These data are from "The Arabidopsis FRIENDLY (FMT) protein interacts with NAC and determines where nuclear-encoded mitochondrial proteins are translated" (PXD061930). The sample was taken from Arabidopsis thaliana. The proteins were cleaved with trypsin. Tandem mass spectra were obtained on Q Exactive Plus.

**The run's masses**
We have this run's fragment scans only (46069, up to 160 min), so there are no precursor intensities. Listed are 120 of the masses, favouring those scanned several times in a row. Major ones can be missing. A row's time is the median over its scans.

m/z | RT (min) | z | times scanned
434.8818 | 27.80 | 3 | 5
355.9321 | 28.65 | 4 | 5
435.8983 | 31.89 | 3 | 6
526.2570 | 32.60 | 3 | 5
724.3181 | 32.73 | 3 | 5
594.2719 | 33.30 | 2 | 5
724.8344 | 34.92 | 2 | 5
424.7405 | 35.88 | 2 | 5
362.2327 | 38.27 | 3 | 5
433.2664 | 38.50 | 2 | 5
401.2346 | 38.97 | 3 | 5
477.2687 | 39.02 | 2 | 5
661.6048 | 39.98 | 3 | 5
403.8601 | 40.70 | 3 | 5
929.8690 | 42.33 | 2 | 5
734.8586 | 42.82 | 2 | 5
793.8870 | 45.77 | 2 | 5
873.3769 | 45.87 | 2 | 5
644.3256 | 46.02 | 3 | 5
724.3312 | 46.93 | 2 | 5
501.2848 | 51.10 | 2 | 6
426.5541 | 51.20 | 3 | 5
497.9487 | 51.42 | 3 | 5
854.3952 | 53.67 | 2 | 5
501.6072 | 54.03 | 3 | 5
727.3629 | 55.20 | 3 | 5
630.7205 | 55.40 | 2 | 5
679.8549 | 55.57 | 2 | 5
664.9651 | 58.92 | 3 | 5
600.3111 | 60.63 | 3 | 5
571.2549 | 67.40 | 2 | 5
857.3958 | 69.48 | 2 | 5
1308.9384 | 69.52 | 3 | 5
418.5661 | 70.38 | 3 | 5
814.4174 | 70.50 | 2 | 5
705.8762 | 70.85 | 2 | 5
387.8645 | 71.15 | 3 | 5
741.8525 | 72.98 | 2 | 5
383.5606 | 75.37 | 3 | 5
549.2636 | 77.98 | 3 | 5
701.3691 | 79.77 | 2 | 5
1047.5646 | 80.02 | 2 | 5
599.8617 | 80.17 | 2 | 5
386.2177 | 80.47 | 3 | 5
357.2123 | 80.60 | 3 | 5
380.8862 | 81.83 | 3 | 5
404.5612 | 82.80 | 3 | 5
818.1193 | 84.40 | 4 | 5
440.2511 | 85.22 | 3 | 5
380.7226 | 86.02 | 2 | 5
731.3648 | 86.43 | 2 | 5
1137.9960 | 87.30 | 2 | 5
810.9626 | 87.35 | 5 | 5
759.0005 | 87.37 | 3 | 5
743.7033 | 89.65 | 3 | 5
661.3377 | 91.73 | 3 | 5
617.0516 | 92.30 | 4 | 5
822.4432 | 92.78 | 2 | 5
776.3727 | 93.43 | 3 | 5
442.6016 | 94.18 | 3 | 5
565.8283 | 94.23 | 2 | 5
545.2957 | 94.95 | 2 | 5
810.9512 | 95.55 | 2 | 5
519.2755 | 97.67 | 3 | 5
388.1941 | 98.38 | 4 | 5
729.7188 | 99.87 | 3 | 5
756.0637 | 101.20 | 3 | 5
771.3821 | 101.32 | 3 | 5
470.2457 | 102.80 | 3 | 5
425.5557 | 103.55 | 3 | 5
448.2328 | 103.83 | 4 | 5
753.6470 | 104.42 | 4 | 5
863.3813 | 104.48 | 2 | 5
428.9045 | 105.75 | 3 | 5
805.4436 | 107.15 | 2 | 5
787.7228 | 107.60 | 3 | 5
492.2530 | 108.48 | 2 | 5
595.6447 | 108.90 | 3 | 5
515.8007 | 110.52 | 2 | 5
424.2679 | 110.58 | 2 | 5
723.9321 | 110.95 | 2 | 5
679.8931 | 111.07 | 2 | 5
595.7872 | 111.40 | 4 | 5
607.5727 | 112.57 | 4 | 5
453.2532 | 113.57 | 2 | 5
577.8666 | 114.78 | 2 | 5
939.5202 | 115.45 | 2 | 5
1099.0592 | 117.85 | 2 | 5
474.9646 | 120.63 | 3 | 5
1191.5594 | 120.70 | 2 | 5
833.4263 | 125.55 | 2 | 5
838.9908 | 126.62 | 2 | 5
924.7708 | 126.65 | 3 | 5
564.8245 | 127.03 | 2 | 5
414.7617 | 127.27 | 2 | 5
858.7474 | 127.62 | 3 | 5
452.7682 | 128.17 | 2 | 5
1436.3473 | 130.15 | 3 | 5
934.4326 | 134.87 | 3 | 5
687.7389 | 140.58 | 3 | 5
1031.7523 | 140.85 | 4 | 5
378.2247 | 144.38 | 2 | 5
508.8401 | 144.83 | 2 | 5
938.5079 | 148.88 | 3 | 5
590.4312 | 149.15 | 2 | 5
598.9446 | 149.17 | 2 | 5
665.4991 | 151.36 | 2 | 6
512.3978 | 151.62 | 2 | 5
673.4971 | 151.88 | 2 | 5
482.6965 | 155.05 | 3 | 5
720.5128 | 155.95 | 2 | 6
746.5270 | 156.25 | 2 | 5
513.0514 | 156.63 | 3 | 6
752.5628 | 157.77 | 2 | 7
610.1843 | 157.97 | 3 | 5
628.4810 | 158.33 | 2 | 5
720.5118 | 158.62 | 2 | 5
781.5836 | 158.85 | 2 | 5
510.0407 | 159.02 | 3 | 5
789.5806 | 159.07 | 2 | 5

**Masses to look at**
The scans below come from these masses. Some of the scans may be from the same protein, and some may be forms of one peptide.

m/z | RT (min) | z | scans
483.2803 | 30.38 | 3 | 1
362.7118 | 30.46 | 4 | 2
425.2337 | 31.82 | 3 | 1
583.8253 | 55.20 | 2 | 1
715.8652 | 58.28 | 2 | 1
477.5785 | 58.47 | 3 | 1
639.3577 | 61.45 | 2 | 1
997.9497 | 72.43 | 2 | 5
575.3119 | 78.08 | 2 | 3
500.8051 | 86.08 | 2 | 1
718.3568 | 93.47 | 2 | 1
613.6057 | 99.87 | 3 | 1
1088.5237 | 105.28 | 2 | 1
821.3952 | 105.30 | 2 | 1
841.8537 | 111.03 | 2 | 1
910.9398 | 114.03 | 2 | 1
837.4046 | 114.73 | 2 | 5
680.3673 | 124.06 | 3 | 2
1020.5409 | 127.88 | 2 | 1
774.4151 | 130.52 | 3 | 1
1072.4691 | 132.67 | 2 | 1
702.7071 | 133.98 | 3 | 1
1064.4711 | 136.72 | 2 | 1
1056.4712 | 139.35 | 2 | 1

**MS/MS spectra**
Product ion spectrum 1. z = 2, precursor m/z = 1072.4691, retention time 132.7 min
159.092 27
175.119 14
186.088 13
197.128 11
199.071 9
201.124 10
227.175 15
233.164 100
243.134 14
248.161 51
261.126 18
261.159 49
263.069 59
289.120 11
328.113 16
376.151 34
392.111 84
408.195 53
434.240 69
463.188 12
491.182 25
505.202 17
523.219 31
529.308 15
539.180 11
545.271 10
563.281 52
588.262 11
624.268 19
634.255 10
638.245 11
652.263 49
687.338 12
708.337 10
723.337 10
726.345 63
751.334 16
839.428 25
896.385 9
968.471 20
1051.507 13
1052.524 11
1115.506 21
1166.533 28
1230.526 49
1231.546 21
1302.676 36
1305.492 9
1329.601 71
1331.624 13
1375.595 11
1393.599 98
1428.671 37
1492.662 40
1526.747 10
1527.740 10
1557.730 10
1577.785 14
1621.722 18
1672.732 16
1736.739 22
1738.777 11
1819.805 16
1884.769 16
Candidate: FIM[Oxidation]DEVYDM[Oxidation]ELYEWTK
Assignment confidence: high, 99%
Close rivals: -
Protein: Probable elongation factor 1-gamma 2 (At1g57720, Q9FVT2) (or a close relative)
Matched peaks: 233.164 -> a(2); 1393.599 -> y(10); 392.111 -> internal M[Oxidation]DE; 1329.601 -> y(10)-CH4SO; 434.240 -> y(3); 726.345 -> y(5); 263.069 -> internal M[Oxidation]D; 408.195 -> b(3); 563.281 -> y(4); 248.161 -> y(2); 652.263 -> b(5); 1230.526 -> y(9); 261.159 -> b(2); 1492.662 -> y(11); 1428.671 -> y(11)-CH4SO; 376.151 -> internal IM[Oxidation]D; 523.219 -> b(4); 1166.533 -> y(9)-CH4SO; 159.092 -> W immonium; 839.428 -> y(6); 491.182 -> internal M[Oxidation]DEV; 1736.739 -> y(13); 1115.506 -> y(8); 968.471 -> y(7); 624.268 -> a(5); 261.126 -> internal IM[Oxidation]; 1621.722 -> y(12); 751.334 -> b(6); 1672.732 -> y(13)-CH4SO; 243.134 -> internal EL; 1051.507 -> y(8)-CH4SO; 687.338 -> b(6)-CH4SO; 1375.595 -> y(10)-H2O; 588.262 -> b(5)-CH4SO; 634.255 -> b(5)-H2O; 545.271 -> y(4)-H2O; 708.337 -> y(5)-H2O; 723.337 -> a(6); 1305.492 -> b(10); 896.385 -> b(7)-H2O

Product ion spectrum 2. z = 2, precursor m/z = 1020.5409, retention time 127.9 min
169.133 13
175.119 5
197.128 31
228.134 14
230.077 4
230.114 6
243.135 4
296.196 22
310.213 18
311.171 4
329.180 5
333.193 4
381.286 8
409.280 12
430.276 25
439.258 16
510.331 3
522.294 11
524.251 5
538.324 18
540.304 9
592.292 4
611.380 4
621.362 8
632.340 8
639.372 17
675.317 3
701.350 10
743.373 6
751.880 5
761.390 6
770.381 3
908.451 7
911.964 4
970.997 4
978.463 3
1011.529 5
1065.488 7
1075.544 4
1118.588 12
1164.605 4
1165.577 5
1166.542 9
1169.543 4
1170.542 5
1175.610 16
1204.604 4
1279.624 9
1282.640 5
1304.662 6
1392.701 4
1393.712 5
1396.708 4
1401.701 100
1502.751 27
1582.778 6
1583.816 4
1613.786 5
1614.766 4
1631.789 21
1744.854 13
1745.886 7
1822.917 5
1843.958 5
Candidate: VPVLETPEGPIFESN[Deamidated]AIAR
Assignment confidence: high, 98%
Close rivals: -
Protein: Probable elongation factor 1-gamma 2 (At1g57720, Q9FVT2)
Matched peaks: 1401.701 -> y(13); 197.128 -> b(2); 1502.751 -> y(14); 430.276 -> y(4); 296.196 -> b(3); 1631.789 -> y(15); 310.213 -> internal PVL; 538.324 -> b(5); 639.372 -> b(6); 1175.610 -> y(11); 439.258 -> internal PVLE; 169.133 -> a(2); 1744.854 -> y(16); 409.280 -> b(4); 1118.588 -> y(10); 701.350 -> y(13)++; 540.304 -> internal PVLET; 632.340 -> y(6); 381.286 -> a(4); 621.362 -> b(6)-H2O; 908.451 -> y(8); 743.373 -> y(7)-H2O; 761.390 -> y(7); 1304.662 -> y(12); 1843.958 -> y(17); 751.880 -> y(14)++; 1011.529 -> p-H2O++; 175.119 -> y(1); 1613.786 -> y(15)-H2O; 1614.766 -> y(15)-NH3; 611.380 -> a(6); 970.997 -> y(18)++; 243.135 -> internal LE; 510.331 -> a(5)

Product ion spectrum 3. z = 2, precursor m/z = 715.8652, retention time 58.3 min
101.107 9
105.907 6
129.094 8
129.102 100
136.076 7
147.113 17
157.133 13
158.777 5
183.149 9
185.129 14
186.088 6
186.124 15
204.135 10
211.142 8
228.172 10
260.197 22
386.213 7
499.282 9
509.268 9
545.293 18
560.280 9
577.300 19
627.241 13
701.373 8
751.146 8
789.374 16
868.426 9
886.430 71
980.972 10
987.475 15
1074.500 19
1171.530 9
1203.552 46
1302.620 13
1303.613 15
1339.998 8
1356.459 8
Candidate: KVESTPPDGMELK
Assignment confidence: high, 99%
Close rivals: -
Protein: Protein SGT1 homolog B (SGT1B, Q9SUT5)
Matched peaks: 129.102 -> y(1)-H2O; 886.430 -> y(8); 1203.552 -> y(11); 260.197 -> y(2); 1074.500 -> y(10); 577.300 -> y(5); 545.293 -> b(5); 147.113 -> y(1); 789.374 -> y(7); 1303.613 -> y(12) 13C; 987.475 -> y(9); 627.241 -> internal PPDGME; 1302.620 -> y(12); 228.172 -> b(2); 560.280 -> y(5)-NH3; 868.426 -> y(8)-H2O; 101.107 -> a(1); 1171.530 -> b(11); 211.142 -> b(2)-NH3

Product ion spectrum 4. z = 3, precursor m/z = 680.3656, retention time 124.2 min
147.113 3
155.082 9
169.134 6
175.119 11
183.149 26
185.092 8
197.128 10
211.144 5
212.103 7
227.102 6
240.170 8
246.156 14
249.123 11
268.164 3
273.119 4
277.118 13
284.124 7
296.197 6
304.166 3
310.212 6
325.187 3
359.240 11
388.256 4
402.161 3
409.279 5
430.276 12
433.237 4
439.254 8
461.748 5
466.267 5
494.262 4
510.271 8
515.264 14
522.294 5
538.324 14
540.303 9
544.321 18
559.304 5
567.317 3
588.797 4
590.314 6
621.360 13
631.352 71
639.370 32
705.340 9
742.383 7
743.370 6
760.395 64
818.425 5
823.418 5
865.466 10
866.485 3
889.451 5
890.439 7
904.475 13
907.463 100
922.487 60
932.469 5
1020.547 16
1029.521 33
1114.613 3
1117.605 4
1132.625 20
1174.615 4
Against scan 2, the neutral mass is about 0.99 Da lighter. The peaks in common include scan 2's b(2), b(3), b(4), b(5), b(6), y(1) and y(4). Shifted by that mass: that scan's y(6) to 631.352, y(7) to 760.395, y(8) to 907.463, y(10) to 1117.605, y(11) to 1174.615.
Candidate: VPVLETPEGPIFESNAIAR
Assignment confidence: fairly high, 95%
Close rivals: -
Protein: Probable elongation factor 1-gamma 2 (At1g57720, Q9FVT2)
Matched peaks: 907.463 -> y(8); 631.352 -> y(6); 760.395 -> y(7); 922.487 -> b(9); 639.370 -> b(6); 183.149 -> internal PI-CO; 1132.625 -> b(11); 544.321 -> y(5); 1020.547 -> y(9); 246.156 -> y(2); 538.324 -> b(5); 621.360 -> b(6)-H2O; 277.118 -> internal FE; 904.475 -> b(9)-H2O; 430.276 -> y(4); 249.123 -> internal FE-CO; 359.240 -> y(3); 175.119 -> y(1); 197.128 -> b(2); 865.466 -> b(8); 540.303 -> internal PVLET; 155.082 -> internal GP; 439.254 -> internal PVLE; 890.439 -> y(8)-NH3; 284.124 -> internal PEG; 742.383 -> y(7)-H2O; 296.197 -> b(3); 227.102 -> internal PE; 310.212 -> internal PVL; 743.370 -> y(7)-NH3; 169.134 -> a(2); 211.144 -> internal PI; 889.451 -> y(8)-H2O; 559.304 -> y(10)++; 409.279 -> b(4); 1117.605 -> y(10); 494.262 -> internal PEGPI; 1174.615 -> y(11); 273.119 -> internal SNA; 268.164 -> internal GPI; 1114.613 -> b(11)-H2O; 402.161 -> internal ESNA

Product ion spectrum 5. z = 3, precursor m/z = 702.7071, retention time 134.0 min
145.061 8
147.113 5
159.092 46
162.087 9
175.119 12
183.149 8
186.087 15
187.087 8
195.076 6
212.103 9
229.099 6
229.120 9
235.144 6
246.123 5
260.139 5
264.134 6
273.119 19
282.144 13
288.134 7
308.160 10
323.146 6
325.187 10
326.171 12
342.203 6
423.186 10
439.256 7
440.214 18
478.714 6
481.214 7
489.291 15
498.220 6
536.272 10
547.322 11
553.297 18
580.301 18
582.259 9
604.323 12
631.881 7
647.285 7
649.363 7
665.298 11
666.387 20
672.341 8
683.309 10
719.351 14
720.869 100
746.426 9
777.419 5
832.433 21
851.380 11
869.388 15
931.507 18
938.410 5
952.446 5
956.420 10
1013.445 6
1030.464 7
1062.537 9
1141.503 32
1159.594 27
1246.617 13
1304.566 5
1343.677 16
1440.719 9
Candidate: NPLDLLPPSPMVLDDWKR
Assignment confidence: high, 99%
Close rivals: -
Protein: Probable elongation factor 1-gamma 2 (At1g57720, Q9FVT2) (or a close relative)
Matched peaks: 720.869 -> y(12)++; 159.092 -> W immonium; 1159.594 -> y(9); 832.433 -> y(6); 666.387 -> b(6); 580.301 -> y(9)++; 440.214 -> b(4); 553.297 -> b(5); 931.507 -> y(7); 1343.677 -> y(11); 489.291 -> y(3); 719.351 -> y(5); 1246.617 -> y(10); 282.144 -> internal PPS; 326.171 -> internal PLD; 175.119 -> y(1); 604.323 -> y(4); 536.272 -> b(5)-NH3; 325.187 -> b(3); 423.186 -> b(4)-NH3; 308.160 -> b(3)-NH3; 1062.537 -> y(8); 1440.719 -> y(12); 229.120 -> internal LD; 212.103 -> b(2); 672.341 -> y(11)++; 649.363 -> b(6)-NH3; 439.256 -> internal PLDL; 342.203 -> internal LDL; 229.099 -> internal PM; 195.076 -> b(2)-NH3; 264.134 -> internal PPS-H2O; 777.419 -> y(13)++

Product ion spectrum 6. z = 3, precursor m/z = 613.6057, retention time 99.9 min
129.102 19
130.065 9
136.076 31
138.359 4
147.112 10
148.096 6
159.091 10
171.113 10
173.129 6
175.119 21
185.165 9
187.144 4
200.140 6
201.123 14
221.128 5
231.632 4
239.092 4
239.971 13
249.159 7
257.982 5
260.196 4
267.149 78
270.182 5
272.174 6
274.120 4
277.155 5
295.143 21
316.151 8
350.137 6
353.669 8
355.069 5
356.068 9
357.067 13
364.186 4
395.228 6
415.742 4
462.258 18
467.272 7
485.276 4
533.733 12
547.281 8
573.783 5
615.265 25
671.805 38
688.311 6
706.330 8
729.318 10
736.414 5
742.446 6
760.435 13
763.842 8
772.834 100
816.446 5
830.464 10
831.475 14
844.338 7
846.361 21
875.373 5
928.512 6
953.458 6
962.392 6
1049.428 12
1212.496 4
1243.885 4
Candidate: FFSDIYSSADEDMRR
Assignment confidence: high, 99%
Close rivals: -
Protein: Protein SGT1 homolog B (SGT1B, Q9SUT5)
Matched peaks: 772.834 -> y(13)++; 267.149 -> a(2); 671.805 -> y(11)++; 136.076 -> Y immonium; 615.265 -> y(10)++; 846.361 -> y(14)++; 175.119 -> y(1); 295.143 -> b(2); 462.258 -> y(3); 533.733 -> y(9)++; 1049.428 -> y(9)-NH3; 729.318 -> y(12)++; 316.151 -> internal SDI; 706.330 -> y(5); 353.669 -> y(5)++; 249.159 -> internal IY-CO; 962.392 -> y(8)-NH3; 350.137 -> internal FSD; 688.311 -> y(5)-H2O; 875.373 -> y(7)-NH3; 277.155 -> internal IY; 231.632 -> y(3)++; 1212.496 -> y(10)-NH3; 364.186 -> internal IYS

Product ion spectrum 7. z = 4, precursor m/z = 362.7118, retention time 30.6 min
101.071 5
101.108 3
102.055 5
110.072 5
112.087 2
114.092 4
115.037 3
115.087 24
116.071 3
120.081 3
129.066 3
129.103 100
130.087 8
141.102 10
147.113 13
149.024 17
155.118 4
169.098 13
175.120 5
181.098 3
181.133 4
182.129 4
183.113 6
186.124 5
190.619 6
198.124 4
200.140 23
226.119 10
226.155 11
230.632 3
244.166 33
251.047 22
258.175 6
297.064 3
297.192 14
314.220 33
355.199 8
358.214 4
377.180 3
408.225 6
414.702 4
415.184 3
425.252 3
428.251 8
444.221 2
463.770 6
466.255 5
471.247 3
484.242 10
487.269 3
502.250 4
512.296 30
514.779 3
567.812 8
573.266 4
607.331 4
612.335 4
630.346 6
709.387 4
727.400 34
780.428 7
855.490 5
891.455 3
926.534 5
Candidate: KAPQPAKPKEEPK
Assignment confidence: high, 99%
Close rivals: -
Protein: Probable elongation factor 1-gamma 2 (At1g57720, Q9FVT2)
Matched peaks: 129.103 -> y(1)-H2O; 727.400 -> y(6); 244.166 -> y(2); 512.296 -> y(9)++; 200.140 -> b(2); 297.192 -> b(3); 147.113 -> y(1); 169.098 -> internal AP; 226.155 -> y(2)-H2O; 484.242 -> y(4)-H2O; 141.102 -> internal AP-CO; 226.119 -> internal PQ; 567.812 -> y(10)-NH3++; 428.251 -> y(7)++; 130.087 -> y(1)-NH3; 355.199 -> y(3)-H2O; 630.346 -> y(5); 463.770 -> y(8)++; 408.225 -> b(4)-NH3; 183.113 -> b(2)-NH3; 101.071 -> Q immonium; 102.055 -> E immonium; 926.534 -> y(8); 855.490 -> y(7); 502.250 -> y(4); 198.124 -> internal PQ-CO; 709.387 -> y(6)-H2O; 182.129 -> b(2)-H2O; 358.214 -> p-H2O++++; 612.335 -> y(5)-H2O; 101.108 -> a(1); 425.252 -> b(4)

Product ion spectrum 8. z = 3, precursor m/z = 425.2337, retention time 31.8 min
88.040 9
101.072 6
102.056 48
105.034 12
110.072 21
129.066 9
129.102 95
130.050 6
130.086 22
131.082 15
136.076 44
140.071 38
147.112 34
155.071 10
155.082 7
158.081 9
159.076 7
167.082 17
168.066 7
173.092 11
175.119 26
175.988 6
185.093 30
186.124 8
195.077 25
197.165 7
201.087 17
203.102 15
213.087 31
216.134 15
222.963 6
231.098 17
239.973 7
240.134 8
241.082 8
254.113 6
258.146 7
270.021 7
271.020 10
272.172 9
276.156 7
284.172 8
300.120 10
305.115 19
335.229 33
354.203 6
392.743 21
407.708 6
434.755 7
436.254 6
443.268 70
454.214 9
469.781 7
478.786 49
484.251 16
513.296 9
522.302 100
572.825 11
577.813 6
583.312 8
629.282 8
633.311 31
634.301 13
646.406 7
Candidate: ETSATDLKRPR
Assignment confidence: high, 99%
Close rivals: -
Protein: Spermidine synthase 1 (SPDSYN1, Q9ZUB3)
Matched peaks: 522.302 -> y(9)++; 443.268 -> y(7)++; 478.786 -> y(8)++; 102.056 -> a(1); 335.229 -> y(5)++; 213.087 -> b(2)-H2O; 175.119 -> y(1); 392.743 -> y(6)++; 231.098 -> b(2); 203.102 -> a(2); 131.082 -> internal SA-CO; 572.825 -> y(10)++; 173.092 -> internal AT; 300.120 -> b(3)-H2O; 272.172 -> y(2); 513.296 -> y(9)-H2O++; 88.040 -> D immonium; 155.082 -> internal AT-H2O; 159.076 -> internal SA; 469.781 -> y(8)-H2O++; 434.755 -> y(7)-NH3++

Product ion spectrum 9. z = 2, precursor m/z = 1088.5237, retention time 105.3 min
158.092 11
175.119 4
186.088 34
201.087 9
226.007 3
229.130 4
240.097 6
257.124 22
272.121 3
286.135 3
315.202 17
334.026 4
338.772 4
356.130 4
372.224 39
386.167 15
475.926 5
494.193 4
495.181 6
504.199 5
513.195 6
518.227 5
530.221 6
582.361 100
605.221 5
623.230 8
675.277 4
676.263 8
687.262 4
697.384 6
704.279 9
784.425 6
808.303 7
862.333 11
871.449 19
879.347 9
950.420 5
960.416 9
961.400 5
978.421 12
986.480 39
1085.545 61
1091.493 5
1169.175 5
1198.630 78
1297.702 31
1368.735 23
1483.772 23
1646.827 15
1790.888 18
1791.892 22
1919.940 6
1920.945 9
Candidate: NAAEGSYDAVIVDSSDPIGPAK
Assignment confidence: high, 99%
Close rivals: -
Protein: Spermidine synthase 1 (SPDSYN1, Q9ZUB3)
Matched peaks: 582.361 -> y(6); 1198.630 -> y(12); 1085.545 -> y(11); 372.224 -> y(4); 986.480 -> y(10); 186.088 -> b(2); 1297.702 -> y(13); 1368.735 -> y(14); 1483.772 -> y(15); 257.124 -> b(3); 1791.892 -> y(18) 13C; 871.449 -> y(9); 1790.888 -> y(18); 315.202 -> y(3); 1646.827 -> y(16); 386.167 -> b(4); 978.421 -> b(10); 158.092 -> a(2); 879.347 -> b(9); 1920.945 -> y(19) 13C; 201.087 -> internal AE; 960.416 -> b(10)-H2O; 676.263 -> b(7)-NH3; 808.303 -> b(8); 697.384 -> y(7); 784.425 -> y(8); 530.221 -> b(6); 513.195 -> b(6)-NH3; 240.097 -> b(3)-NH3; 1919.940 -> y(19); 1091.493 -> b(11); 961.400 -> b(10)-NH3; 950.420 -> a(10); 675.277 -> b(7)-H2O; 229.130 -> a(3)

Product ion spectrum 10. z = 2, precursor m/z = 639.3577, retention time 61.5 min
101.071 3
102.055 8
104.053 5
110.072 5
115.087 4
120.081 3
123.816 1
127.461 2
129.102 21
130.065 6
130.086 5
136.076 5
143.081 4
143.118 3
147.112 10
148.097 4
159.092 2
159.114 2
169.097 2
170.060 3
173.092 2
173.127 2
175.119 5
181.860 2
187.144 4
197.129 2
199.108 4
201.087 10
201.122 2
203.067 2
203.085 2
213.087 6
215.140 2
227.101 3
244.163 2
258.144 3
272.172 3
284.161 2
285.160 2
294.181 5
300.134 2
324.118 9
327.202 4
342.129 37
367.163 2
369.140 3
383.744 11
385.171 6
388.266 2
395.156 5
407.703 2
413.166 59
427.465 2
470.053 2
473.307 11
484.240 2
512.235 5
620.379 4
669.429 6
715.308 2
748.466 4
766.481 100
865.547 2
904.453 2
Candidate: [Gln->pyro-Glu]-QTEAVPPVPTKK
Assignment confidence: high, 99%
Close rivals: -
Protein: Probable elongation factor 1-gamma 2 (At1g57720, Q9FVT2)
Matched peaks: 766.481 -> y(7); 413.166 -> b(4); 342.129 -> b(3); 129.102 -> y(1)-H2O; 473.307 -> y(4); 383.744 -> y(7)++; 201.087 -> internal EA; 147.112 -> y(1); 324.118 -> b(3)-H2O; 102.055 -> E immonium; 669.429 -> y(6); 213.087 -> b(2); 385.171 -> a(4); 294.181 -> internal VPP; 130.086 -> y(1)-NH3; 512.235 -> b(5); 395.156 -> b(4)-H2O; 748.466 -> y(7)-H2O; 620.379 -> internal PPVPTK; 327.202 -> internal PTK; 199.108 -> internal PT; 101.071 -> Q immonium; 197.129 -> internal VP; 484.240 -> a(5); 865.547 -> y(8); 173.092 -> internal EA-CO

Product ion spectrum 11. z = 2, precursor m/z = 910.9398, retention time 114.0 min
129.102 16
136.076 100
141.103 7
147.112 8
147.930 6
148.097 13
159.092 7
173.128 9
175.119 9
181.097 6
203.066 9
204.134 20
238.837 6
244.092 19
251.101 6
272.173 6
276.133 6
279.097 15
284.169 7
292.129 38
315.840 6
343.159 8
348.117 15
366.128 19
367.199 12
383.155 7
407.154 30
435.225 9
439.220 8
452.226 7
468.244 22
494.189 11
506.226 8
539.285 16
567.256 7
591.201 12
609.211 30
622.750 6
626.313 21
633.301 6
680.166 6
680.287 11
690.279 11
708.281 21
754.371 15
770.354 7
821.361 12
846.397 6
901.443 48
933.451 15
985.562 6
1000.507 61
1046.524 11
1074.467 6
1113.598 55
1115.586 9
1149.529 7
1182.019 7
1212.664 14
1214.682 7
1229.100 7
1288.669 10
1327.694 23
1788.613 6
Candidate: SDYQDVIVFQSATYGK
Assignment confidence: high, 99%
Close rivals: -
Protein: Spermidine synthase 1 (SPDSYN1, Q9ZUB3) (or a close relative)
Matched peaks: 136.076 -> Y immonium; 1000.507 -> y(9); 1113.598 -> y(10); 901.443 -> y(8); 292.129 -> internal YQ; 407.154 -> internal DYQ; 609.211 -> b(5); 1327.694 -> y(12); 468.244 -> y(4); 708.281 -> b(6); 626.313 -> y(6); 204.134 -> y(2); 366.128 -> b(3); 244.092 -> internal QD; 129.102 -> y(1)-H2O; 539.285 -> y(5); 348.117 -> b(3)-H2O; 754.371 -> y(7); 279.097 -> internal DY; 1212.664 -> y(11); 821.361 -> b(7); 591.201 -> b(5)-H2O; 367.199 -> y(3); 690.279 -> b(6)-H2O; 494.189 -> b(4); 680.287 -> a(6); 203.066 -> b(2); 343.159 -> internal QDV; 147.112 -> y(1); 506.226 -> internal YQDV; 251.101 -> internal DY-CO; 276.133 -> internal FQ

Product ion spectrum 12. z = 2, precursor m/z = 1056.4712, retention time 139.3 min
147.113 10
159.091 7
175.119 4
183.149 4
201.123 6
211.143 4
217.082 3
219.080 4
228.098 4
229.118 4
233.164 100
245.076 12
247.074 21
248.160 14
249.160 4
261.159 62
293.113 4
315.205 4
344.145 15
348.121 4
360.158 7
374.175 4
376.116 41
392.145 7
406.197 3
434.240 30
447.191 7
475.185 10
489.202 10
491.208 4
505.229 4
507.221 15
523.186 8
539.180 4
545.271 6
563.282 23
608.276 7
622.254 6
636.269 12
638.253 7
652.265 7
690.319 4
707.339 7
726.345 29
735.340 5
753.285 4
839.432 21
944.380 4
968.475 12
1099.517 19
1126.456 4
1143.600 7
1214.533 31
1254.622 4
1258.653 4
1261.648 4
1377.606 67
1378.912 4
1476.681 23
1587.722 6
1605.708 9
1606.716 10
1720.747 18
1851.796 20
Against scan 1, this peptide measures about 32.00 Da lighter. Recurring here: that scan's b(2), y(2), y(3), y(4), y(5), y(6) and y(7).
Candidate: FIMDEVYDMELYEWTK
Assignment confidence: high, 99%
Close rivals: -
Protein: Probable elongation factor 1-gamma 2 (At1g57720, Q9FVT2) (or a close relative)
Matched peaks: 233.164 -> a(2); 1377.606 -> y(10); 261.159 -> b(2); 376.116 -> internal MDE; 1214.533 -> y(9); 434.240 -> y(3); 726.345 -> y(5); 563.282 -> y(4); 1476.681 -> y(11); 247.074 -> internal MD; 839.432 -> y(6); 1851.796 -> y(14); 1099.517 -> y(8); 1720.747 -> y(13); 507.221 -> b(4); 344.145 -> internal DEV; 248.160 -> y(2); 968.475 -> y(7); 636.269 -> b(5); 245.076 -> internal DE; 1606.716 -> y(12) 13C; 147.113 -> y(1); 489.202 -> internal IMDE; 475.185 -> internal MDEV; 1605.708 -> y(12); 159.091 -> W immonium; 608.276 -> a(5); 360.158 -> internal IMD; 707.339 -> a(6); 1587.722 -> y(12)-H2O; 201.123 -> internal EV-CO; 545.271 -> y(4)-H2O; 735.340 -> b(6); 229.118 -> internal EV; 539.180 -> internal YDME; 293.113 -> internal YE; 1126.456 -> b(9)-H2O; 374.175 -> internal MEL; 219.080 -> internal MD-CO; 406.197 -> internal ELY; 217.082 -> internal DE-CO

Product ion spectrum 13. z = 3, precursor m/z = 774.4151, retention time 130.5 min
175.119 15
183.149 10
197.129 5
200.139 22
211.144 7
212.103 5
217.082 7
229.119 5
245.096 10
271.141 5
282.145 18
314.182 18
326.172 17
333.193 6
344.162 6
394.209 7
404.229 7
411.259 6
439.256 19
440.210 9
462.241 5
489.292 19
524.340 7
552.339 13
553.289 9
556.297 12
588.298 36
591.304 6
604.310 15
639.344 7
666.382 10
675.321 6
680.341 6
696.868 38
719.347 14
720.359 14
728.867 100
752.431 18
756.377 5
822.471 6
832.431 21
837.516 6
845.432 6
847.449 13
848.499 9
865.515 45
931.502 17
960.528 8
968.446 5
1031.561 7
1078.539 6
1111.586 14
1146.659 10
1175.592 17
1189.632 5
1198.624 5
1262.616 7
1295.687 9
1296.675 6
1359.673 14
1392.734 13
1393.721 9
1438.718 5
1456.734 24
Against scan 5, the neutral mass is about 215.12 Da heavier. The peaks in common include that scan's y(1), y(3), y(5), y(6) and y(7).
Candidate: AKNPLDLLPPSPM[Oxidation]VLDDWKR
Assignment confidence: high, 99%
Close rivals: -
Protein: Probable elongation factor 1-gamma 2 (At1g57720, Q9FVT2) (or a close relative)
Matched peaks: 728.867 -> y(12)++; 865.515 -> b(8); 696.868 -> y(12)-CH4SO++; 588.298 -> y(9)++; 1456.734 -> y(12); 200.139 -> b(2); 832.431 -> y(6); 439.256 -> internal PLDL; 489.292 -> y(3); 282.145 -> internal PPS; 314.182 -> b(3); 752.431 -> b(7); 326.172 -> internal PLD; 1175.592 -> y(9); 931.502 -> y(7); 175.119 -> y(1); 1359.673 -> y(11); 1111.586 -> y(9)-CH4SO; 720.359 -> y(12)-NH3++; 719.347 -> y(5); 552.339 -> internal PLDLL; 1392.734 -> y(12)-CH4SO; 556.297 -> y(9)-CH4SO++; 1146.659 -> b(11); 245.096 -> internal PM[Oxidation]; 183.149 -> internal PL-CO; 1262.616 -> y(10); 639.344 -> b(6); 211.144 -> internal PL; 394.209 -> b(4)-NH3; 680.341 -> y(11)++; 837.516 -> a(8); 1078.539 -> y(8); 344.162 -> internal PM[Oxidation]V; 229.119 -> internal LD; 212.103 -> internal NP; 1198.624 -> y(10)-CH4SO; 1438.718 -> y(12)-H2O

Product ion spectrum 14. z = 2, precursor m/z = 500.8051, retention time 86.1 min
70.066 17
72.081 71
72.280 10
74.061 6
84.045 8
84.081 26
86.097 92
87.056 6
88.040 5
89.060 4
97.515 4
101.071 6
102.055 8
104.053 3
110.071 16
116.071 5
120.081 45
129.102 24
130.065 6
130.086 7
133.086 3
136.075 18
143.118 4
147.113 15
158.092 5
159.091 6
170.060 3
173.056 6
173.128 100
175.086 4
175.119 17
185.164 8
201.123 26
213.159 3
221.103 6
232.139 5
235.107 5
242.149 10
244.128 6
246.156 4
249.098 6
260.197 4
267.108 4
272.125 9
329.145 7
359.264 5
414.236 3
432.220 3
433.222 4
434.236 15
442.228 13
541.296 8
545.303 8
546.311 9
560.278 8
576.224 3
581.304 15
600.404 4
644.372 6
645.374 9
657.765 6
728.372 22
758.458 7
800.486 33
Candidate: ISVNDLVIK
Assignment confidence: low, 60%
Close rivals: something else (low, 40%)
Protein: Dihydrolipoyllysine-residue acetyltransferase component 2 of pyruvate dehydrogenase complex, mitochondrial (At3g13930, Q8RWN9), if the peptide is right
Matched peaks: 173.128 -> a(2); 86.097 -> L/I immonium; 72.081 -> V immonium; 800.486 -> y(7); 201.123 -> b(2); 84.081 -> K-NH3 immonium; 129.102 -> y(1)-H2O; 147.113 -> y(1); 442.228 -> internal VNDL; 185.164 -> internal LV-CO; 130.086 -> y(1)-NH3; 329.145 -> internal VND; 87.056 -> N immonium; 88.040 -> D immonium; 359.264 -> y(3); 260.197 -> y(2); 213.159 -> internal LV; 414.236 -> b(4)
Probable co-eluting peptide: AGIIVLAEGR, charge 2, m/z 499.80; its peaks: 175.119 -> y(1); 232.139 -> y(2); 242.149 -> b(3); 432.220 -> y(4); 545.303 -> y(5); 644.372 -> y(6)

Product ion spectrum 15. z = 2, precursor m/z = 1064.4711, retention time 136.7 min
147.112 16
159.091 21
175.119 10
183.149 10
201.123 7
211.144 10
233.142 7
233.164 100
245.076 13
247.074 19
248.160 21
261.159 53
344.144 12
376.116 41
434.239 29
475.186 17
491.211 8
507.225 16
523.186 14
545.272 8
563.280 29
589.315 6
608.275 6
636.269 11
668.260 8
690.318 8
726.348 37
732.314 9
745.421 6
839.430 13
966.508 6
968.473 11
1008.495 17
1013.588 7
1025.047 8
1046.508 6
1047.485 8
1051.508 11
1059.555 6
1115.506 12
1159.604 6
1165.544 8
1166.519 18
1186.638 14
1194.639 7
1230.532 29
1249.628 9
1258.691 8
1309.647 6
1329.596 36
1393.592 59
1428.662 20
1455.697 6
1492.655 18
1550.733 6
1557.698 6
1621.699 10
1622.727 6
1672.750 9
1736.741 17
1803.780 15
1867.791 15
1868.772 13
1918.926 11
Compared with scan 1, the neutral mass is about 16.00 Da lighter. Shared peaks include scan 1's y(6), y(7), y(8), y(9), y(10), y(11), y(12) and y(13). Moved by the same mass: scan 1's b(4) to 507.225, b(5) to 636.269.
Candidate: FIMDEVYDM[Oxidation]ELYEWTK
Assignment confidence: high, 99%
Close rivals: -
Protein: Probable elongation factor 1-gamma 2 (At1g57720, Q9FVT2) (or a close relative)
Matched peaks: 233.164 -> a(2); 1393.592 -> y(10); 261.159 -> b(2); 376.116 -> internal MDE; 726.348 -> y(5); 1329.596 -> y(10)-CH4SO; 563.280 -> y(4); 434.239 -> y(3); 1230.532 -> y(9); 159.091 -> W immonium; 248.160 -> y(2); 1428.662 -> y(11)-CH4SO; 247.074 -> internal MD; 1492.655 -> y(11); 1736.741 -> y(13); 475.186 -> internal MDEV; 507.225 -> b(4); 147.112 -> y(1); 1867.791 -> y(14); 1803.780 -> y(14)-CH4SO; 839.430 -> y(6); 245.076 -> internal DE; 344.144 -> internal DEV; 1115.506 -> y(8); 968.473 -> y(7); 636.269 -> b(5); 1051.508 -> y(8)-CH4SO; 1621.699 -> y(12); 545.272 -> y(4)-H2O; 608.275 -> a(5)

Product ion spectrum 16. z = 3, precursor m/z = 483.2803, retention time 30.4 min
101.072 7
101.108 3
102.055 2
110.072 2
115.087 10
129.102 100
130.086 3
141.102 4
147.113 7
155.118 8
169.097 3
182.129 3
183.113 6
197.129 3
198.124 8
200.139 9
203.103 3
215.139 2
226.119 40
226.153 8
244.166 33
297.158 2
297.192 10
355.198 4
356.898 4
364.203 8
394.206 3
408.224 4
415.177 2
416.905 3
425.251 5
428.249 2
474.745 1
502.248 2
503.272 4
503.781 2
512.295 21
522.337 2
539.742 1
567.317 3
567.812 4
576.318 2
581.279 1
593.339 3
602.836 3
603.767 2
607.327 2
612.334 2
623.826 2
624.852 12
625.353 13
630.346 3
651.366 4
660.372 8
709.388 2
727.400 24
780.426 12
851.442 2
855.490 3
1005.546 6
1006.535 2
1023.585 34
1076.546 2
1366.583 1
The same neutral mass as scan 7, at another charge and at about the same time. Shared peaks include scan 7's y(1), y(2), y(4), y(5), y(6), y(7), y(7)++ and y(9)++.
Candidate: KAPQPAKPKEEPK
Assignment confidence: high, 99%
Close rivals: -
Protein: Probable elongation factor 1-gamma 2 (At1g57720, Q9FVT2)
Matched peaks: 129.102 -> y(1)-H2O; 226.119 -> internal PQ; 1023.585 -> y(9); 244.166 -> y(2); 727.400 -> y(6); 512.295 -> y(9)++; 625.353 -> y(11)++ 13C; 624.852 -> y(11)++; 297.192 -> b(3); 200.139 -> b(2); 198.124 -> internal PQ-CO; 660.372 -> y(12)++; 364.203 -> y(6)++; 226.153 -> y(2)-H2O; 101.072 -> Q immonium; 147.113 -> y(1); 183.113 -> b(2)-NH3; 425.251 -> b(4); 355.198 -> y(3)-H2O; 567.812 -> y(10)-NH3++; 408.224 -> b(4)-NH3; 651.366 -> b(12)++; 141.102 -> internal AP-CO; 169.097 -> internal AP; 602.836 -> b(11)++; 182.129 -> b(2)-H2O; 567.317 -> y(10)-H2O++; 394.206 -> internal APQP; 593.339 -> b(6); 130.086 -> y(1)-NH3; 101.108 -> a(1); 855.490 -> y(7); 630.346 -> y(5); 416.905 -> y(11)+++; 503.781 -> y(9)-NH3++; 576.318 -> y(10)++; 502.248 -> y(4); 297.158 -> internal APQ; 102.055 -> E immonium; 428.249 -> y(7)++; 612.334 -> y(5)-H2O; 709.388 -> y(6)-H2O; 522.337 -> internal PAKPK

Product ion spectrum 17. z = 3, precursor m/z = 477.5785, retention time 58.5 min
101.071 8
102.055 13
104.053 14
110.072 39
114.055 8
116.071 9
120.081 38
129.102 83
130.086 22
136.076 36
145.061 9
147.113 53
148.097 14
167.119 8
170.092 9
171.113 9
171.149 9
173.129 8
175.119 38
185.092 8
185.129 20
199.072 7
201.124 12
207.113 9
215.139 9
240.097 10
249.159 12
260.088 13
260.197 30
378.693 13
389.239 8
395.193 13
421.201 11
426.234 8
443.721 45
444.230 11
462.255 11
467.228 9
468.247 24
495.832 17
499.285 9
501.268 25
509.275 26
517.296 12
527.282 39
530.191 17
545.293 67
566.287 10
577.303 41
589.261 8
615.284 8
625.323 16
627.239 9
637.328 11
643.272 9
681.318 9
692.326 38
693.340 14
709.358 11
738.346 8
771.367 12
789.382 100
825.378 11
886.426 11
Same neutral mass as scan 3, in a different charge state and at about the same time. Shared peaks include that scan's b(5), y(1), y(2), y(5), y(7) and y(8).
Candidate: KVESTPPDGMELK
Assignment confidence: high, 99%
Close rivals: -
Protein: Protein SGT1 homolog B (SGT1B, Q9SUT5)
Matched peaks: 789.382 -> y(7); 129.102 -> y(1)-H2O; 545.293 -> b(5); 147.113 -> y(1); 443.721 -> y(8)++; 577.303 -> y(5); 527.282 -> b(5)-H2O; 692.326 -> y(6); 260.197 -> y(2); 130.086 -> y(1)-NH3; 530.191 -> internal PDGME; 625.323 -> b(6)-NH3; 104.053 -> M immonium; 395.193 -> y(7)++; 102.055 -> E immonium; 771.367 -> y(7)-H2O; 517.296 -> a(5); 886.426 -> y(8); 643.272 -> internal PDGMEL; 389.239 -> y(3); 426.234 -> b(4)-H2O

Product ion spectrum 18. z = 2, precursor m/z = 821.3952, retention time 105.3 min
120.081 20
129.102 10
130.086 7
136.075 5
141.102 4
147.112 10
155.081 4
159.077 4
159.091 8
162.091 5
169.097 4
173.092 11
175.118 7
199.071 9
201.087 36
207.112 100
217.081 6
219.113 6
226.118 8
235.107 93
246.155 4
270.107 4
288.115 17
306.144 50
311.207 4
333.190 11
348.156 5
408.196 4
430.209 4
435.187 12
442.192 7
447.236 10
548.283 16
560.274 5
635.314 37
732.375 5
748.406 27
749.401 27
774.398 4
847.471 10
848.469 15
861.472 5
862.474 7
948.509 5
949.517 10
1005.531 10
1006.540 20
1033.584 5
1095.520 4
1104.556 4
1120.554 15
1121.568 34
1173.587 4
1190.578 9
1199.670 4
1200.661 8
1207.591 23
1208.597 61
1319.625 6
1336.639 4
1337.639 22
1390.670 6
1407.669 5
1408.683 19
Candidate: SFAESN[Deamidated]GTVLSTNWK
Assignment confidence: high, 99%
Close rivals: -
Protein: Protein SGT1 homolog B (SGT1B, Q9SUT5)
Matched peaks: 207.112 -> a(2); 235.107 -> b(2); 306.144 -> b(3); 635.314 -> y(5); 201.087 -> internal AE; 748.406 -> y(6); 1207.591 -> y(11); 120.081 -> F immonium; 548.283 -> y(4); 1120.554 -> y(10); 435.187 -> b(4); 173.092 -> internal AE-CO; 333.190 -> y(2); 147.112 -> y(1); 447.236 -> y(3); 129.102 -> y(1)-H2O; 847.471 -> y(7); 1005.531 -> y(9); 199.071 -> internal ES-H2O; 1190.578 -> y(11)-NH3; 159.091 -> W immonium; 130.086 -> y(1)-NH3; 219.113 -> internal FA; 217.081 -> internal ES; 1319.625 -> y(12)-NH3; 1407.669 -> y(13); 348.156 -> internal FAE; 948.509 -> y(8); 1336.639 -> y(12); 430.209 -> y(3)-NH3; 159.077 -> internal GT

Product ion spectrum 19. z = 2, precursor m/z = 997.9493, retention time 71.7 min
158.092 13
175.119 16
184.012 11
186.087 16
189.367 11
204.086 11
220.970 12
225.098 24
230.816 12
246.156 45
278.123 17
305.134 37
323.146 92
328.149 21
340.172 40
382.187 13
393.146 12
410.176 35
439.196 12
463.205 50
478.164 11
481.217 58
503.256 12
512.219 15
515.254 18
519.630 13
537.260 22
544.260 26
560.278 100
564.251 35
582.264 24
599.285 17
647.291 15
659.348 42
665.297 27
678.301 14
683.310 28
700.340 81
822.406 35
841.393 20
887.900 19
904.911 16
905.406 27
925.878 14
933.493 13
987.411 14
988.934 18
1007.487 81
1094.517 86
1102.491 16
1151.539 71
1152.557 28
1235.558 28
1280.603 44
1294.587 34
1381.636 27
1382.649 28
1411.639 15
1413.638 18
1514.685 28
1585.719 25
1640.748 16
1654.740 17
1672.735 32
Candidate: unknown

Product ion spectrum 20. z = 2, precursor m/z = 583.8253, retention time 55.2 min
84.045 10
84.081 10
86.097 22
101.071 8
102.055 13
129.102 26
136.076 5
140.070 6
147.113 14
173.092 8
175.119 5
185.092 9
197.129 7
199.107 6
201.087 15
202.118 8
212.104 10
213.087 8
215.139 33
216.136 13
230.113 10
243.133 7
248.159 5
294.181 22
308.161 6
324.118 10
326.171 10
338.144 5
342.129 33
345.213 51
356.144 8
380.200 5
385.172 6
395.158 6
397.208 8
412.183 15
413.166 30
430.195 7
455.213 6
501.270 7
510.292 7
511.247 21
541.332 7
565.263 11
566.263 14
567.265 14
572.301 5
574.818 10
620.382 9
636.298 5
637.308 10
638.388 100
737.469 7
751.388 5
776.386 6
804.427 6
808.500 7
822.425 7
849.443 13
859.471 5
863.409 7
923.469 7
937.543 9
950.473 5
Candidate: QTEAVPPVPTK
Assignment confidence: high, 99%
Close rivals: -
Protein: Probable elongation factor 1-gamma 2 (At1g57720, Q9FVT2)
Matched peaks: 638.388 -> y(6); 345.213 -> y(3); 342.129 -> b(3)-NH3; 413.166 -> b(4)-NH3; 129.102 -> y(1)-H2O; 294.181 -> internal VPP; 511.247 -> b(5)-H2O; 201.087 -> internal EA; 412.183 -> b(4)-H2O; 147.113 -> y(1); 102.055 -> E immonium; 574.818 -> p-H2O++; 230.113 -> b(2); 84.045 -> E-H2O immonium; 212.104 -> b(2)-H2O; 84.081 -> K-NH3 immonium; 937.543 -> y(9); 620.382 -> y(6)-H2O; 173.092 -> internal EA-CO; 101.071 -> a(1); 202.118 -> a(2); 397.208 -> internal EAVP; 213.087 -> b(2)-NH3; 737.469 -> y(7); 430.195 -> b(4); 808.500 -> y(8); 197.129 -> internal VP; 541.332 -> y(5); 822.425 -> b(8); 804.427 -> b(8)-H2O; 199.107 -> internal PT; 248.159 -> y(2)

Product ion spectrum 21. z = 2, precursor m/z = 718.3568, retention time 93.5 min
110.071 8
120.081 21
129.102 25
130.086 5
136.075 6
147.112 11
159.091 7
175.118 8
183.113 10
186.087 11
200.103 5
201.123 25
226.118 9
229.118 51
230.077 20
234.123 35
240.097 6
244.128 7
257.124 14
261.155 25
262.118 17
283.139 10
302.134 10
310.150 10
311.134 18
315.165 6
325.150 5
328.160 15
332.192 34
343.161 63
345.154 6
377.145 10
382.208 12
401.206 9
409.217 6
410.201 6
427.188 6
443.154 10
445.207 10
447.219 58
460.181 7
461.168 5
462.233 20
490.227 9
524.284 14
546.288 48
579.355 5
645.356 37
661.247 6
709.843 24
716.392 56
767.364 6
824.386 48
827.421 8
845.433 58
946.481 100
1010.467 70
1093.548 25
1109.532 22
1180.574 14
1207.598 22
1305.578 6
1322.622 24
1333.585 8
Candidate: IDNFTEAVVDANK
Assignment confidence: high, 99%
Close rivals: -
Protein: Protein SGT1 homolog B (SGT1B, Q9SUT5)
Matched peaks: 946.481 -> y(9); 343.161 -> b(3); 845.433 -> y(8); 447.219 -> y(4); 716.392 -> y(7); 229.118 -> b(2); 546.288 -> y(5); 645.356 -> y(6); 234.123 -> internal NF-CO; 332.192 -> y(3); 1093.548 -> y(10); 129.102 -> y(1)-H2O; 201.123 -> a(2); 261.155 -> y(2); 1322.622 -> y(12); 709.843 -> p-NH3++; 1207.598 -> y(11); 120.081 -> F immonium; 462.233 -> a(4); 230.077 -> internal DN; 262.118 -> internal NF; 186.087 -> internal AN; 147.112 -> y(1); 377.145 -> internal DNF; 302.134 -> internal TEA; 490.227 -> b(4); 827.421 -> y(8)-H2O; 244.128 -> y(2)-NH3; 315.165 -> a(3); 130.086 -> y(1)-NH3; 325.150 -> b(3)-H2O

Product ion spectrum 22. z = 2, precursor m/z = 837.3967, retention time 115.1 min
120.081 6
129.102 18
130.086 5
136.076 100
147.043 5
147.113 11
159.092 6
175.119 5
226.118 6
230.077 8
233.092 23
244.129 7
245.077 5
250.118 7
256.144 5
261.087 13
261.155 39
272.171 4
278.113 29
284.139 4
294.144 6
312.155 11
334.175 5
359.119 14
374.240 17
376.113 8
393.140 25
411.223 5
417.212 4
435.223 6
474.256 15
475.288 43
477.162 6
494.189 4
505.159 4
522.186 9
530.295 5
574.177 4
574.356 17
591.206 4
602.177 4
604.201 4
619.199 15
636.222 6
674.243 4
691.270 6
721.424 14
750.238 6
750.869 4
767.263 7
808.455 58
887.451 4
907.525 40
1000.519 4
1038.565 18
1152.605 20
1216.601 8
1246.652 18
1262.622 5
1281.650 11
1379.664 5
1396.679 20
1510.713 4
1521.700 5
Candidate: YNDENMVSFVTLNK
Assignment confidence: high, 99%
Close rivals: -
Protein: Probable elongation factor 1-gamma 2 (At1g57720, Q9FVT2) (or a close relative)
Matched peaks: 136.076 -> Y immonium; 808.455 -> y(7); 475.288 -> y(4); 907.525 -> y(8); 261.155 -> y(2); 278.113 -> b(2); 393.140 -> b(3); 1152.605 -> y(10); 1396.679 -> y(12); 129.102 -> y(1)-H2O; 1038.565 -> y(9); 574.356 -> y(5); 374.240 -> y(3); 619.199 -> b(5)-NH3; 359.119 -> internal NDE; 721.424 -> y(6); 261.087 -> b(2)-NH3; 147.113 -> y(1); 1281.650 -> y(11); 522.186 -> b(4); 376.113 -> b(3)-NH3; 230.077 -> internal ND; 244.129 -> y(2)-NH3; 250.118 -> a(2); 767.263 -> b(6); 120.081 -> F immonium; 435.223 -> internal SFVT; 750.238 -> b(6)-NH3; 636.222 -> b(5); 245.077 -> internal DE; 334.175 -> internal VSF; 130.086 -> y(1)-NH3; 505.159 -> b(4)-NH3; 494.189 -> a(4); 1510.713 -> y(13)

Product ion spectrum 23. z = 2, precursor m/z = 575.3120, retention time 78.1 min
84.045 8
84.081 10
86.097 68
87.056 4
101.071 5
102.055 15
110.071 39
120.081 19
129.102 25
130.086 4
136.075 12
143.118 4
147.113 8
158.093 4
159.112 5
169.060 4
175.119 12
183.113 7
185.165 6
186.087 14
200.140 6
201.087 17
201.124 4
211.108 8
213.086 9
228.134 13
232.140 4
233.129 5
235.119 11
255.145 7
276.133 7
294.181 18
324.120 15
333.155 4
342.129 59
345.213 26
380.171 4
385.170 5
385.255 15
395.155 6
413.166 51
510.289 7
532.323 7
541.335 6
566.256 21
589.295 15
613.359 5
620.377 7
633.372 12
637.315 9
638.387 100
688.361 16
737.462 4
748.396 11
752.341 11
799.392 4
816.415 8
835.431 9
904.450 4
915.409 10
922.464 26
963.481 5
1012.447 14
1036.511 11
Against scan 20, the neutral mass is about 17.03 Da lighter. The peaks in common include scan 20's y(1), y(3), y(5), y(6) and y(7). Shifted by that mass: scan 20's b(2) to 213.086, b(4) to 413.166.
Candidate: [Gln->pyro-Glu]-QTEAVPPVPTK
Assignment confidence: high, 99%
Close rivals: -
Protein: Probable elongation factor 1-gamma 2 (At1g57720, Q9FVT2)
Matched peaks: 638.387 -> y(6); 342.129 -> b(3); 413.166 -> b(4); 345.213 -> y(3); 129.102 -> y(1)-H2O; 294.181 -> internal VPP; 102.055 -> E immonium; 324.120 -> b(3)-H2O; 84.081 -> K-NH3 immonium; 213.086 -> b(2); 147.113 -> y(1); 84.045 -> a(1); 620.377 -> y(6)-H2O; 541.335 -> y(5); 395.155 -> b(4)-H2O; 385.170 -> a(4); 101.071 -> Q immonium; 130.086 -> y(1)-NH3; 737.462 -> y(7)

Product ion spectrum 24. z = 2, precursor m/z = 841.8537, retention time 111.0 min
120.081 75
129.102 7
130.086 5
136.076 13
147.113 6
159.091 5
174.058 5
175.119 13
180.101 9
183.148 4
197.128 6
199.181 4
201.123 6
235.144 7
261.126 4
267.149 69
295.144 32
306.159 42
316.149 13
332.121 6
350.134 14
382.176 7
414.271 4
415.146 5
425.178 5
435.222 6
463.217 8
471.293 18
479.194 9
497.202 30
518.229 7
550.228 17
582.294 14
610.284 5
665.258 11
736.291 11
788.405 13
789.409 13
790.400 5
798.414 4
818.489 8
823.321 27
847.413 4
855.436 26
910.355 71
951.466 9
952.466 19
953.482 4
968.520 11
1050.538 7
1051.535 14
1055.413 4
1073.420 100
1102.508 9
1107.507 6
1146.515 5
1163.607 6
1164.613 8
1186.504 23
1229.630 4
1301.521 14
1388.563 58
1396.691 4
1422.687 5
Against scan 6, the neutral mass is about 156.10 Da lighter. The peaks in common include that scan's b(2) and y(1). Shifted by that mass: that scan's y(3) to 306.159 (y(2) here), y(5) to 550.228 (y(4) here).
Candidate: FFSDIYSSADEDMR
Assignment confidence: high, 99%
Close rivals: -
Protein: Protein SGT1 homolog B (SGT1B, Q9SUT5)
Matched peaks: 1073.420 -> y(9); 120.081 -> F immonium; 910.355 -> y(8); 267.149 -> a(2); 1388.563 -> y(12); 306.159 -> y(2); 295.144 -> b(2); 497.202 -> b(4); 823.321 -> y(7); 1186.504 -> y(10); 550.228 -> y(4); 1301.521 -> y(11); 582.294 -> a(5); 350.134 -> internal FSD; 316.149 -> internal SDI; 136.076 -> Y immonium; 175.119 -> y(1); 736.291 -> y(6); 665.258 -> y(5); 479.194 -> b(4)-H2O; 463.217 -> internal FSDI; 382.176 -> b(3); 332.121 -> internal FSD-H2O; 610.284 -> b(5); 1055.413 -> y(9)-H2O

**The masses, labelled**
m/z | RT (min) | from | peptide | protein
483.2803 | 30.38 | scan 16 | KAPQPAKPKEEPK | At1g57720
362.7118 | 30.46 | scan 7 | KAPQPAKPKEEPK | At1g57720
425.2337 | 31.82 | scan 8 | ETSATDLKRPR | SPDSYN1
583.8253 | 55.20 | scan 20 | QTEAVPPVPTK | At1g57720
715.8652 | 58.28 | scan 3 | KVESTPPDGMELK | SGT1B
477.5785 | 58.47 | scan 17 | KVESTPPDGMELK | SGT1B
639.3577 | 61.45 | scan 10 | [Gln->pyro-Glu]-QTEAVPPVPTKK | At1g57720
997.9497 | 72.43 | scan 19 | not assigned | -
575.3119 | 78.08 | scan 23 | [Gln->pyro-Glu]-QTEAVPPVPTK | At1g57720
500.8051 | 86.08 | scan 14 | ISVNDLVIK (uncertain) | At3g13930, if the peptide is right
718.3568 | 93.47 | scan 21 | IDNFTEAVVDANK | SGT1B
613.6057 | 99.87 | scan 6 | FFSDIYSSADEDMRR | SGT1B
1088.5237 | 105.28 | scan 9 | NAAEGSYDAVIVDSSDPIGPAK | SPDSYN1
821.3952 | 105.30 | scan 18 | SFAESN[Deamidated]GTVLSTNWK | SGT1B
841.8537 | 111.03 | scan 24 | FFSDIYSSADEDMR | SGT1B
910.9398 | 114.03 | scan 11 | SDYQDVIVFQSATYGK | SPDSYN1 (or a close relative)
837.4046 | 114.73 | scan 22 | YNDENMVSFVTLNK | At1g57720 (or a close relative)
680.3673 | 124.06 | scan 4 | VPVLETPEGPIFESNAIAR | At1g57720
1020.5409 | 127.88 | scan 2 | VPVLETPEGPIFESN[Deamidated]AIAR | At1g57720
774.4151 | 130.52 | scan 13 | AKNPLDLLPPSPM[Oxidation]VLDDWKR | At1g57720 (or a close relative)
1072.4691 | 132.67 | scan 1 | FIM[Oxidation]DEVYDM[Oxidation]ELYEWTK | At1g57720 (or a close relative)
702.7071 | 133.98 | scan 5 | NPLDLLPPSPMVLDDWKR | At1g57720 (or a close relative)
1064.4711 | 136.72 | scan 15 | FIMDEVYDM[Oxidation]ELYEWTK | At1g57720 (or a close relative)
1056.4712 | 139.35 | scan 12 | FIMDEVYDMELYEWTK | At1g57720 (or a close relative)

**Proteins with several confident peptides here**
- Scans 1, 2, 4, 5, 7, 10, 12, 13, 15, 16, 20, 22 and 23: 8 peptides of Probable elongation factor 1-gamma 2 (At1g57720, Q9FVT2). These scans cover residues 54-72, 208-231, 253-272, 307-320 and 364-379 of its 413 residues. 4 of the peptides could also come from a close relative.
- Scans 3, 6, 17, 18, 21 and 24: 5 peptides of Protein SGT1 homolog B (SGT1B, Q9SUT5). These scans cover residues 49-61, 303-317, 322-336 and 342-354 of its 358 residues.
- Scans 8, 9 and 11: 3 peptides of Spermidine synthase 1 (SPDSYN1, Q9ZUB3). These scans cover residues 5-15, 73-88 and 189-210 of its 334 residues. 1 of the peptides could also come from a close relative.